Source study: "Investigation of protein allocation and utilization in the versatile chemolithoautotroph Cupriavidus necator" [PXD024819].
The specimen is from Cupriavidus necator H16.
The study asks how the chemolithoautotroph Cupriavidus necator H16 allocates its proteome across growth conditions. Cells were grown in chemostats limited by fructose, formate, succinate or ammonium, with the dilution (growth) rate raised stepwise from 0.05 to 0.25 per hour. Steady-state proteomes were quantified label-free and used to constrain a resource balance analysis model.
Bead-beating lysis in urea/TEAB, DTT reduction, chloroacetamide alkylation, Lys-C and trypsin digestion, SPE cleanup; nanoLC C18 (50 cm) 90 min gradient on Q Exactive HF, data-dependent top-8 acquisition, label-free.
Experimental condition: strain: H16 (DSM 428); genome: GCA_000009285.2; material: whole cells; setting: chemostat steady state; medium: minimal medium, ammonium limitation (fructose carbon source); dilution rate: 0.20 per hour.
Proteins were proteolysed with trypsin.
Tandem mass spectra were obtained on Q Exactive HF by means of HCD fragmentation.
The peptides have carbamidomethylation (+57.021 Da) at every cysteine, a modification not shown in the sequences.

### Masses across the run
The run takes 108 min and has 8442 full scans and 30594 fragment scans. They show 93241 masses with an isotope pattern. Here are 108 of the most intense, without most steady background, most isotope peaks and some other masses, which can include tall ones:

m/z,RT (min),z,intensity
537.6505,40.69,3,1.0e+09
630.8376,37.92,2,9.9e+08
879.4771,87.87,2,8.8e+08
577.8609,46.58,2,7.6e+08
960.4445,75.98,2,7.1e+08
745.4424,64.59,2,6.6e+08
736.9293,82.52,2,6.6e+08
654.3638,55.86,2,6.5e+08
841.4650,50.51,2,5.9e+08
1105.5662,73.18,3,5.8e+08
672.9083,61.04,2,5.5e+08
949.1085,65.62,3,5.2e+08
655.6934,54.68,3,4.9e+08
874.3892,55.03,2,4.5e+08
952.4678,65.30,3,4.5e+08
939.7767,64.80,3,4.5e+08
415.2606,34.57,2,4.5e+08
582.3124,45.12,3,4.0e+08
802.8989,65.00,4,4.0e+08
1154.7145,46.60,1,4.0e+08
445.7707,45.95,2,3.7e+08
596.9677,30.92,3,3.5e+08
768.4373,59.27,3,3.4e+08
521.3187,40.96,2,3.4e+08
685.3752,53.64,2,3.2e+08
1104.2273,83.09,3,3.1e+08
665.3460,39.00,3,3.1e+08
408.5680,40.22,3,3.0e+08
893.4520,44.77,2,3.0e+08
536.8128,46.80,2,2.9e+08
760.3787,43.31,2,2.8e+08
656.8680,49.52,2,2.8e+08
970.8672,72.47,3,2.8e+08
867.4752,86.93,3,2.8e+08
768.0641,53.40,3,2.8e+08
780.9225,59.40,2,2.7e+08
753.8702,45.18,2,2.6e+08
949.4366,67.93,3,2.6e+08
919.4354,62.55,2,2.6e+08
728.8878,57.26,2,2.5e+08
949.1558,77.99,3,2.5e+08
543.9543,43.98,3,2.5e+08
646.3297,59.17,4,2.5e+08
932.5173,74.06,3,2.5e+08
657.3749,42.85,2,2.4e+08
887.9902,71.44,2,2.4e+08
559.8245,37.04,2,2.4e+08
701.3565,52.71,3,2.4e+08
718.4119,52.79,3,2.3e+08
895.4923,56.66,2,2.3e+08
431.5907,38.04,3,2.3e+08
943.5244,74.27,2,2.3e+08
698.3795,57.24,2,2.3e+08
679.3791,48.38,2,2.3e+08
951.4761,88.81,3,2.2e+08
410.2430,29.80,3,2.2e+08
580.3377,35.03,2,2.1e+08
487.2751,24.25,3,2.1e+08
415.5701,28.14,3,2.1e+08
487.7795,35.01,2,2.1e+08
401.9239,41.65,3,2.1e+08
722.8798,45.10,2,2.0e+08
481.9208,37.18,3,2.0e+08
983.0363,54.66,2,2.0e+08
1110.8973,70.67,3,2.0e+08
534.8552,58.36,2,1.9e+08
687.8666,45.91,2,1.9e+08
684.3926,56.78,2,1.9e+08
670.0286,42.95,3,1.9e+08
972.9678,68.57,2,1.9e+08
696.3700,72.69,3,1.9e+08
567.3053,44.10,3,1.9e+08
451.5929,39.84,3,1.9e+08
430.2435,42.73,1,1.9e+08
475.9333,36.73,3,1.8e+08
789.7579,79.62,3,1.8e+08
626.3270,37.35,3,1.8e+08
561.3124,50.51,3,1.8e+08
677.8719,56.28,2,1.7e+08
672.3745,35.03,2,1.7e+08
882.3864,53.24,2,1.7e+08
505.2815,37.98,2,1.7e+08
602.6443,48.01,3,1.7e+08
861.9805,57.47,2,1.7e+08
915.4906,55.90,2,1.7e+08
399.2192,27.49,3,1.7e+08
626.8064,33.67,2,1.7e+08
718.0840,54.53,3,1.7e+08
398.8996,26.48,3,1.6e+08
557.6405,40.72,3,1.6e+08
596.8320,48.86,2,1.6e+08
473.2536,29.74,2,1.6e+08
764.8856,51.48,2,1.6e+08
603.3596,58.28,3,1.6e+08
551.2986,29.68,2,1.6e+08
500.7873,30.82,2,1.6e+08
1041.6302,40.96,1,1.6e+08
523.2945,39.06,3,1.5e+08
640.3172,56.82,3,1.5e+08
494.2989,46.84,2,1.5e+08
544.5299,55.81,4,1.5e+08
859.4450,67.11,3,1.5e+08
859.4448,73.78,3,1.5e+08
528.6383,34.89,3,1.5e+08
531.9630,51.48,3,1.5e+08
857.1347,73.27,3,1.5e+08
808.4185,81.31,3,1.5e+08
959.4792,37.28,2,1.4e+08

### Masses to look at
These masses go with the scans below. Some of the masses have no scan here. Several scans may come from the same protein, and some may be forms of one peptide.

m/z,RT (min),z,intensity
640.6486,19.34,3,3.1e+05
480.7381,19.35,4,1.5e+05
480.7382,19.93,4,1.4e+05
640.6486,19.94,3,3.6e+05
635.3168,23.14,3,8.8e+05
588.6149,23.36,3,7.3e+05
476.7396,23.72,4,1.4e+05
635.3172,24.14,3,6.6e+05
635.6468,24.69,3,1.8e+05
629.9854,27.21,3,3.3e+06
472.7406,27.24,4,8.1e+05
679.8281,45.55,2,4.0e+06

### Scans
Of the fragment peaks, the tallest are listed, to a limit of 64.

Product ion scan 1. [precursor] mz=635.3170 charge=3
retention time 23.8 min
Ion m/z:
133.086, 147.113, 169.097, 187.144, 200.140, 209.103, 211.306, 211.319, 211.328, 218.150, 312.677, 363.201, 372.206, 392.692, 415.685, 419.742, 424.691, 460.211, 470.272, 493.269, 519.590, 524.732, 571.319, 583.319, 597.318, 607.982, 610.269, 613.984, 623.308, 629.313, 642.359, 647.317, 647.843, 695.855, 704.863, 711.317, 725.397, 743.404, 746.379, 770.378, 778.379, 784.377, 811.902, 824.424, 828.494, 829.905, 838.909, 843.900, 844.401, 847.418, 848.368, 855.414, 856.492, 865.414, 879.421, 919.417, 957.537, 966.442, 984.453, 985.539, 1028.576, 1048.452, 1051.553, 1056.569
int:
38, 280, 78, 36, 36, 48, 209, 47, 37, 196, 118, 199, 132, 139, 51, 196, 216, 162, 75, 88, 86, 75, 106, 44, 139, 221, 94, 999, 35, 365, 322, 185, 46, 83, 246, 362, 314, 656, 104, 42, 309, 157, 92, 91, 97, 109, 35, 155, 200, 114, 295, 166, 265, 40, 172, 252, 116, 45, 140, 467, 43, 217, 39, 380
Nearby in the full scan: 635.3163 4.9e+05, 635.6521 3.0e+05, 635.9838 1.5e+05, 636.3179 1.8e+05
Possible sequences:
- RALETATIEAHTNMM(ox)AK - tentative
- RALETATIEAHTNM(ox)MAK - tentative
The site of the modification is ambiguous.
Protein: ABC transporter substrate-binding protein (H16_A3688, Q0K5H6)
Fragment assignments (first sequence): y1 147.113, y2-H2O 200.140, internal AH 209.103, y2 218.150, b6-H2O²⁺ 312.677, b7-H2O²⁺ 363.201, b7²⁺ 372.206, y7-CH4SO²⁺ 392.692, y7-H2O²⁺ 415.685, b8-H2O²⁺ 419.742, y7²⁺ 424.691, y8²⁺ 460.211, b4 470.272, b9²⁺ 493.269, y9²⁺ 524.732, b5 571.319, b11²⁺ 597.318, y5 610.269, prec-CH4SO³⁺ 613.984, prec-H2O³⁺ 629.313, b6 642.359, y6-CH4SO 647.317, b12²⁺ 647.843, b13-H2O²⁺ 695.855, b13²⁺ 704.863, y6 711.317, b7-H2O 725.397, b7 743.404, b14²⁺ 770.378, y7-CH4SO 784.377, a8 828.494, y15-H2O²⁺ 829.905, y15²⁺ 838.909, b15²⁺ 843.900, b15²⁺ isotope 844.401, y7 848.368, y8-CH4SO 855.414, b8 856.492, y16-H2O²⁺ 865.414, b16²⁺ 879.421, y8 919.417, a9 957.537, y9-CH4SO 984.453, b9 985.539, a10 1028.576, y9 1048.452, b10 1056.569

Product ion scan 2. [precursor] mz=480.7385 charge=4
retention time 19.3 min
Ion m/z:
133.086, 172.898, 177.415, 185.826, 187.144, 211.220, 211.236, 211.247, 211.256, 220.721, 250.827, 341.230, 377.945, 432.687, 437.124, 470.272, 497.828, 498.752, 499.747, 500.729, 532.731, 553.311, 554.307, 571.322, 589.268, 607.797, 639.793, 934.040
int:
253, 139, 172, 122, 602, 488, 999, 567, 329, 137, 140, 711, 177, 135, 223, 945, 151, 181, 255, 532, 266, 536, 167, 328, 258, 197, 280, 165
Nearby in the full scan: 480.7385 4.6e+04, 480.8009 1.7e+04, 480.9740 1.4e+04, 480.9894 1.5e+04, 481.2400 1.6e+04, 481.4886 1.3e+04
Possible sequences:
- RALETATIEAHTNM(ox)M(ox)AK - fairly confident
Protein: ABC transporter substrate-binding protein (H16_A3688, Q0K5H6)
Fragment assignments: b3 341.230, y7²⁺ 432.687, b4 470.272, y9-CH4SO²⁺ 500.729, y9²⁺ 532.731, b5-H2O 553.311, b5 571.322, y10²⁺ 589.268, y11-CH4SO²⁺ 607.797, y11²⁺ 639.793

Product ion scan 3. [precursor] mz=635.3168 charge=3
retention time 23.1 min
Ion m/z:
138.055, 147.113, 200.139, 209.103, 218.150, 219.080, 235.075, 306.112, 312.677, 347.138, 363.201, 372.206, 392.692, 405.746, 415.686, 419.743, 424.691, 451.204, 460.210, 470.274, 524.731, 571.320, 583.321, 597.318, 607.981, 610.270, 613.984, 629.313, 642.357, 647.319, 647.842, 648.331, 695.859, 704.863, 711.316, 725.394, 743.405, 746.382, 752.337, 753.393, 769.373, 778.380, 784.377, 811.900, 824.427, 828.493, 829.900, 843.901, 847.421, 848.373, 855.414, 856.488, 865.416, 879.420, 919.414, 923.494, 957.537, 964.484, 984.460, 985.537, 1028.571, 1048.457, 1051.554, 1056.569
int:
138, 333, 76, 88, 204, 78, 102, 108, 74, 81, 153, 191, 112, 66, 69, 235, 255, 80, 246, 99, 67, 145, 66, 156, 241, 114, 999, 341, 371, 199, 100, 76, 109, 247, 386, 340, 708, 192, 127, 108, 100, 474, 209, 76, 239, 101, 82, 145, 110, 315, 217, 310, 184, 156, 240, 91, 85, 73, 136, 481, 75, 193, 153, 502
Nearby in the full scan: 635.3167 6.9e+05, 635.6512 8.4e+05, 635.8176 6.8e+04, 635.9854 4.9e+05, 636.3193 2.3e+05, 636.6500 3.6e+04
Relative to scan 2, the neutral mass is about 16.00 Da lighter. Shared peaks include that scan's b4 and b5. Moved by the same mass, divided by the ion's charge: that scan's y7²⁺ to 424.691, y9²⁺ to 524.731.
Possible sequences:
- RALETATIEAHTNM(ox)MAK - leaning
- RALETATIEAHTNMM(ox)AK - doubtful
The site of the modification is ambiguous.
Protein: ABC transporter substrate-binding protein (H16_A3688, Q0K5H6)
Fragment assignments (first sequence): y1 147.113, y2-H2O 200.139, internal AH 209.103, y2 218.150, b6-H2O²⁺ 312.677, b7-H2O²⁺ 363.201, b7²⁺ 372.206, y7-CH4SO²⁺ 392.692, y7-H2O²⁺ 415.686, b8-H2O²⁺ 419.743, y7²⁺ 424.691, y8-H2O²⁺ 451.204, y8²⁺ 460.210, b4 470.274, y9²⁺ 524.731, b5 571.320, b11²⁺ 597.318, y5 610.270, prec-CH4SO³⁺ 613.984, prec-H2O³⁺ 629.313, b6 642.357, y6-CH4SO 647.319, b12²⁺ 647.842, b13-H2O²⁺ 695.859, b13²⁺ 704.863, y6 711.316, b7-H2O 725.394, b7 743.405, b14-H2O²⁺ 769.373, b14²⁺ 778.380, y7-CH4SO 784.377, a8 828.493, y15-H2O²⁺ 829.900, b15²⁺ 843.901, y7 848.373, y8-CH4SO 855.414, b8 856.488, y16-H2O²⁺ 865.416, b16²⁺ 879.420, y8 919.414, a9 957.537, y9-CH4SO 984.460, b9 985.537, a10 1028.571, y9 1048.457, b10 1056.569
Looks chimeric with: AM(ox)QVAYTATAAR [z=2] - b2 219.080, b3 347.138, y7 753.393, y8 824.427, y9 923.494, y10 1051.554

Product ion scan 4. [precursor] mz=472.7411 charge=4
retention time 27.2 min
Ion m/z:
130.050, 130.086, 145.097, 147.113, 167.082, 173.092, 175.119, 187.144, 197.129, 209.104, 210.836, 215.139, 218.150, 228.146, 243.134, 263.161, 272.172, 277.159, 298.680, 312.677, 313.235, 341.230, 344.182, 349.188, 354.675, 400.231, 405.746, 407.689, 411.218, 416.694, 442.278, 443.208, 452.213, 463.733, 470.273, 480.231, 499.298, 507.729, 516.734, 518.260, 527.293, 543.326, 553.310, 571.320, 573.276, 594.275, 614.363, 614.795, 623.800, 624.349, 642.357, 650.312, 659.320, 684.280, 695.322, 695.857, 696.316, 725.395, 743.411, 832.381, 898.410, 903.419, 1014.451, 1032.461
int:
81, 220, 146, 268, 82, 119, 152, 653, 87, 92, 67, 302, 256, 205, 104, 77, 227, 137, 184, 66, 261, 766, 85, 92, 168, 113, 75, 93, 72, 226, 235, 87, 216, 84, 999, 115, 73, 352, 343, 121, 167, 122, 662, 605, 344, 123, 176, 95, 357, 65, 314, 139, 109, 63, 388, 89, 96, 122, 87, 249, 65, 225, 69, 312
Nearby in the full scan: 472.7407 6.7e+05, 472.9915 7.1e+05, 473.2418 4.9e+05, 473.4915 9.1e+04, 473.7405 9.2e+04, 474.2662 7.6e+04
Relative to scan 2, this peptide measures about 31.99 Da lighter. Recurring here: scan 2's b3, b4 and b5. Shifted by that mass, divided by the ion's charge: that scan's y7²⁺ to 416.694, y9²⁺ to 516.734, y10²⁺ to 573.276, y11²⁺ to 623.800.
Possible sequences:
- RALETATIEAHTNMMAK - confident
Protein: ABC transporter substrate-binding protein (H16_A3688, Q0K5H6)
Fragment assignments: y1-NH3 130.086, internal TA-CO 145.097, y1 147.113, internal TA 173.092, internal TI-CO 187.144, internal TI-H2O 197.129, internal AH 209.104, internal TI 215.139, y2 218.150, b2 228.146, internal LE 243.134, b5-H2O²⁺ 277.159, b6-H2O²⁺ 312.677, a3 313.235, b3 341.230, internal LET 344.182, y3 349.188, y7-H2O²⁺ 407.689, y7²⁺ 416.694, a4 442.278, y8-H2O²⁺ 443.208, y8²⁺ 452.213, b4 470.273, y4 480.231, y9-H2O²⁺ 507.729, y9²⁺ 516.734, a5 543.326, b5-H2O 553.310, b5 571.320, y10²⁺ 573.276, y5 594.275, a6 614.363, y11-H2O²⁺ 614.795, y11²⁺ 623.800, b6-H2O 624.349, b6 642.357, y12-H2O²⁺ 650.312, y12²⁺ 659.320, y6 695.322, b13-H2O²⁺ 695.857, b7-H2O 725.395, b7 743.411, y7 832.381, y8 903.419, y9-H2O 1014.451, y9 1032.461

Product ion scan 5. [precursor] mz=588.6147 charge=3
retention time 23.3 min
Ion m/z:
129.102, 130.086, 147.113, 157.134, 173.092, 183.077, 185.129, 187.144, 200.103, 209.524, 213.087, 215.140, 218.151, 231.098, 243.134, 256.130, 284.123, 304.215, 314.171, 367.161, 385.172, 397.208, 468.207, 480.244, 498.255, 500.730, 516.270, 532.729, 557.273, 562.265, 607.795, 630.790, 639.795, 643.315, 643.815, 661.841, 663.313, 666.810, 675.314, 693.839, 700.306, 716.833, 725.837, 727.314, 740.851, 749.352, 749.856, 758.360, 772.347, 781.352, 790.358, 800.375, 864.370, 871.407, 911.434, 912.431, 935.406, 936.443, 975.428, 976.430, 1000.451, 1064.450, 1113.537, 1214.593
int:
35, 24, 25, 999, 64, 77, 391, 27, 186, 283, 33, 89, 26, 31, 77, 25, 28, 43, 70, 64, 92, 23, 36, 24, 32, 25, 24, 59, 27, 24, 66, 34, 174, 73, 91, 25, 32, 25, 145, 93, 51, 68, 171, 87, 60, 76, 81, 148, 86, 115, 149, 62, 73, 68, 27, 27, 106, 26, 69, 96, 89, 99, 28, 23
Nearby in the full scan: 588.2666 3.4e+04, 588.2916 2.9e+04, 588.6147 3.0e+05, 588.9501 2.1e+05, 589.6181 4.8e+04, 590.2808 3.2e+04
Against scan 2, the neutral mass is about 156.10 Da lighter. The peaks in common include scan 2's y9²⁺ and y11²⁺. Shifted by that mass: that scan's b3 to 185.129 (b2 here), b4 to 314.171 (b3 here).
Possible sequences:
- ALETATIEAHTNM(ox)M(ox)AK - confident
Protein: ABC transporter substrate-binding protein (H16_A3688, Q0K5H6)
Fragment assignments: y1-H2O 129.102, y1-NH3 130.086, y1 147.113, a2 157.134, internal TA 173.092, b2 185.129, internal TI-CO 187.144, internal ET-H2O 213.087, internal TI 215.140, y2 218.151, internal ET 231.098, internal LE 243.134, b3 314.171, b4-H2O 397.208, y8²⁺ 468.207, y9-CH4SO²⁺ 500.730, y9²⁺ 532.729, y5-CH4SO 562.265, y11-CH4SO²⁺ 607.795, y11-H2O²⁺ 630.790, y11²⁺ 639.795, y12-CH4SO²⁺ 643.315, y12-CH4SO²⁺ isotope 643.815, y6-CH4SO 663.313, y12²⁺ 675.314, y13-CH4SO²⁺ 693.839, y13-H2O²⁺ 716.833, y13²⁺ 725.837, y6 727.314, y14-CH4SO²⁺ 758.360, y14-H2O²⁺ 781.352, y14²⁺ 790.358, y7-CH4SO 800.375, y7 864.370, y8-CH4SO 871.407, y8 935.406, y9-CH4SO 1000.451, y9 1064.450, y10-CH4SO 1113.537

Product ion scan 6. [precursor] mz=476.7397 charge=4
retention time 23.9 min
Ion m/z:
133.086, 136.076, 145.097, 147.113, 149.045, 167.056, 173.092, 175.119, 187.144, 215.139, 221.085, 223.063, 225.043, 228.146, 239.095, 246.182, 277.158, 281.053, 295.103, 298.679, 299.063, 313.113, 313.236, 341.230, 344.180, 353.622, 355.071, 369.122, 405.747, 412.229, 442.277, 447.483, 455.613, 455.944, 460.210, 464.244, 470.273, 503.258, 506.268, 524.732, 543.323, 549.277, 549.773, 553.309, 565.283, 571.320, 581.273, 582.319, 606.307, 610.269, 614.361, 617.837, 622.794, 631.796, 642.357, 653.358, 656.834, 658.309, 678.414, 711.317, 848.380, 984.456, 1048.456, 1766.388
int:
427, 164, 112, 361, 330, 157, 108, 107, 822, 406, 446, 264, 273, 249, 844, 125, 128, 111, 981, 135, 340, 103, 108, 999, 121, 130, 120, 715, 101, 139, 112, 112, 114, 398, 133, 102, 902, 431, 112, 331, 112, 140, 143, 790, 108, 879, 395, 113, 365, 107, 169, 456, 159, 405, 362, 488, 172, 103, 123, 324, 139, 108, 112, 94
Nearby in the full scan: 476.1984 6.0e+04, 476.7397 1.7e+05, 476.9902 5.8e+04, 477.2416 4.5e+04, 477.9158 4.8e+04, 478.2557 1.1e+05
Possible sequences:
- RALETATIEAHTNM(ox)MAK - tentative
- RALETATIEAHTNMM(ox)AK - tentative
The site of the modification is ambiguous.
Protein: ABC transporter substrate-binding protein (H16_A3688, Q0K5H6)
Fragment assignments (first sequence): y1 147.113, b2 228.146, b5-H2O²⁺ 277.158, a3 313.236, b3 341.230, internal LET 344.180, a4 442.277, y8²⁺ 460.210, b4 470.273, y9²⁺ 524.732, a5 543.323, y10-CH4SO²⁺ 549.277, y10-CH4SO²⁺ isotope 549.773, b5-H2O 553.309, b5 571.320, y10²⁺ 581.273, y5 610.269, a6 614.361, y11-H2O²⁺ 622.794, y11²⁺ 631.796, b6 642.357, y12-H2O²⁺ 658.309, y6 711.317, y7 848.380, y9-CH4SO 984.456, y9 1048.456

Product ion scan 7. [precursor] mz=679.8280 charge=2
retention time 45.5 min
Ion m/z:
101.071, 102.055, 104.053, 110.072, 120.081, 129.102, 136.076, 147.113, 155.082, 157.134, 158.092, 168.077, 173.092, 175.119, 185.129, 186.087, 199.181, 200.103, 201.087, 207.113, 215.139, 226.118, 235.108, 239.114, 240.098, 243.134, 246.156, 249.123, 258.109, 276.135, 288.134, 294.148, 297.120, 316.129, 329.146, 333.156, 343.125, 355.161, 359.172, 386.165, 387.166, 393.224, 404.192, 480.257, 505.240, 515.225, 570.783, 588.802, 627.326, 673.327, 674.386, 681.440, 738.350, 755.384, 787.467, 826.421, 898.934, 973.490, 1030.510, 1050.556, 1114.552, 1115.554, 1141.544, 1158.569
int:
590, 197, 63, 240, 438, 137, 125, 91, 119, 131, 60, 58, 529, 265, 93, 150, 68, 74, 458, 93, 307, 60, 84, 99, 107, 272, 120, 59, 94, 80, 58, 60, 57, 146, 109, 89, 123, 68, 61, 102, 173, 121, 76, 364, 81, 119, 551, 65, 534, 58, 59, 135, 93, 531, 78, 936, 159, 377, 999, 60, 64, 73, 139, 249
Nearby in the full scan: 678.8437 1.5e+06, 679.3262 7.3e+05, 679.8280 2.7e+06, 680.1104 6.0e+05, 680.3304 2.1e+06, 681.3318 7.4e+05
Possible sequences:
- AEQGFAQFSFAR - confident
Protein: ABC transporter substrate-binding protein (H16_A3688, Q0K5H6)
Fragment assignments: Imm-Q 101.071, Imm-E 102.055, Imm-F 120.081, y1-NH3 158.092, a2 173.092, y1 175.119, internal QG 186.087, internal AQ 200.103, b2 201.087, internal FS-CO 207.113, internal FS 235.108, internal EQ-H2O 240.098, y2 246.156, internal EQ 258.109, internal QF 276.135, b3 329.146, internal QGF 333.156, b4 386.165, y3 393.224, internal QGFA 404.192, y4 480.257, b5-H2O 515.225, y10-H2O²⁺ 570.783, y5 627.326, y6 755.384, y7 826.421, y8 973.490, y9 1030.510, y10-NH3 1141.544, y10 1158.569

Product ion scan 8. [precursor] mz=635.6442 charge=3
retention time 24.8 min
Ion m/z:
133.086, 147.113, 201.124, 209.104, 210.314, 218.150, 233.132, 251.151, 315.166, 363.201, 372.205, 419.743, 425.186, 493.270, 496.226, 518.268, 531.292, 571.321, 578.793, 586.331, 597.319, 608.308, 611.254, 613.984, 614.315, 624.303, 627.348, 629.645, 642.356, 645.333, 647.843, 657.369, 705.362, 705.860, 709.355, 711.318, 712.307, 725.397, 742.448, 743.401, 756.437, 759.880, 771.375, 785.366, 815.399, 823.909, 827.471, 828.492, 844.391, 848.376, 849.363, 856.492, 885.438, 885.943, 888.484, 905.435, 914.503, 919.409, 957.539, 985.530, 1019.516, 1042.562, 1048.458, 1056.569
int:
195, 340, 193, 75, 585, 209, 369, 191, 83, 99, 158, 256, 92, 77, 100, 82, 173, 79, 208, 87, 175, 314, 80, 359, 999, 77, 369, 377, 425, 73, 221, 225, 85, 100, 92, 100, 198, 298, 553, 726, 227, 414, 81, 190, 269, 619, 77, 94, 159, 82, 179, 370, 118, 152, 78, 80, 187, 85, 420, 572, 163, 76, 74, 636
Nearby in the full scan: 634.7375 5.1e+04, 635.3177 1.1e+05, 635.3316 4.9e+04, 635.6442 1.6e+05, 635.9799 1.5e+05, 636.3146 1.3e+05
Compared with scan 4, this peptide measures about 16.98 Da heavier. The peaks in common include that scan's b5, b6, b7, y1 and y2. Moved by the same mass, divided by the ion's charge: that scan's y5 to 611.254, y6 to 712.307, y7 to 849.363, y7²⁺ to 425.186.
Possible sequences:
- RALETATIEAHTN(deam)MM(ox)AK - tentative
- RALETATIEAHTN(deam)M(ox)MAK - tentative
The site of the modification is ambiguous.
Protein: ABC transporter substrate-binding protein (H16_A3688, Q0K5H6)
Fragment assignments (first sequence): y1 147.113, y2-NH3 201.124, internal AH 209.104, y2 218.150, b7-H2O²⁺ 363.201, b7²⁺ 372.205, b8-H2O²⁺ 419.743, y7²⁺ 425.186, b9²⁺ 493.270, y4 496.226, b5 571.321, b11²⁺ 597.319, y5 611.254, prec-CH4SO³⁺ 614.315, prec-H2O³⁺ 629.645, b6 642.356, b12²⁺ 647.843, b13²⁺ 705.362, b13²⁺ isotope 705.860, y6 712.307, b7-H2O 725.397, b7 743.401, y7-CH4SO 785.366, a8 828.492, b15²⁺ 844.391, y7 849.363, b8 856.492, a9 957.539, b9 985.530, b10 1056.569

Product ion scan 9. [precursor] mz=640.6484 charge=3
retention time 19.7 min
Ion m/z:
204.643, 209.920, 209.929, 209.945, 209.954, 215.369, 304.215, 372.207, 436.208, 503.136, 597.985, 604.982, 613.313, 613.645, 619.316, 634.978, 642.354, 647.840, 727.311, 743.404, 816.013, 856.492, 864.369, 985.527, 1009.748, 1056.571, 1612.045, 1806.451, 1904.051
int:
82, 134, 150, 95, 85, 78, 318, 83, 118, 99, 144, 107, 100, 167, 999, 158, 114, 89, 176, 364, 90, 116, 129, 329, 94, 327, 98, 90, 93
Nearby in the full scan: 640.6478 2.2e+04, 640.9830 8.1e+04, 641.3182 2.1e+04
Compared with scan 4, the neutral mass is about 31.99 Da heavier. The peaks in common include that scan's b6 and b7. Shifted by that mass: that scan's y6 to 727.311, y7 to 864.369.
Possible sequences:
- RALETATIEAHTNM(ox)M(ox)AK - fairly confident
Protein: ABC transporter substrate-binding protein (H16_A3688, Q0K5H6)
Fragment assignments: b7²⁺ 372.207, prec-CH4SO³⁺ 619.316, prec-NH3³⁺ 634.978, b6 642.354, b12²⁺ 647.840, y6 727.311, b7 743.404, b8 856.492, y7 864.369, b9 985.527, b10 1056.571

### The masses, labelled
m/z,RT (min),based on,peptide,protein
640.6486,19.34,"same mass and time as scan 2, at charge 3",RALETATIEAHTNM(ox)M(ox)AK,ABC transporter substrate-binding protein (Q0K5H6)
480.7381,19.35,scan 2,RALETATIEAHTNM(ox)M(ox)AK,ABC transporter substrate-binding protein (Q0K5H6)
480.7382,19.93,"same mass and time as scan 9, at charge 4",RALETATIEAHTNM(ox)M(ox)AK,ABC transporter substrate-binding protein (Q0K5H6)
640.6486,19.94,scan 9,RALETATIEAHTNM(ox)M(ox)AK,ABC transporter substrate-binding protein (Q0K5H6)
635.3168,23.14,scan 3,RALETATIEAHTNM(ox)MAK (site uncertain),ABC transporter substrate-binding protein (Q0K5H6)
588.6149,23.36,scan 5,ALETATIEAHTNM(ox)M(ox)AK,ABC transporter substrate-binding protein (Q0K5H6)
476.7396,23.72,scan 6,RALETATIEAHTNM(ox)MAK (site uncertain),ABC transporter substrate-binding protein (Q0K5H6)
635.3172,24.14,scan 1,RALETATIEAHTNMM(ox)AK (site uncertain),ABC transporter substrate-binding protein (Q0K5H6)
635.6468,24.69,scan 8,RALETATIEAHTN(deam)MM(ox)AK (site uncertain),ABC transporter substrate-binding protein (Q0K5H6)
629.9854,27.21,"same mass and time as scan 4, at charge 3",RALETATIEAHTNMMAK,ABC transporter substrate-binding protein (Q0K5H6)
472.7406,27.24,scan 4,RALETATIEAHTNMMAK,ABC transporter substrate-binding protein (Q0K5H6)
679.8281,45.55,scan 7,AEQGFAQFSFAR,ABC transporter substrate-binding protein (Q0K5H6)

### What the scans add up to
- Scans 1, 2, 3, 4, 5, 6, 7, 8 and 9: 3 peptides of ABC transporter substrate-binding protein (H16_A3688, Q0K5H6). These scans cover residues 280-296 and 365-376 of its 378 residues.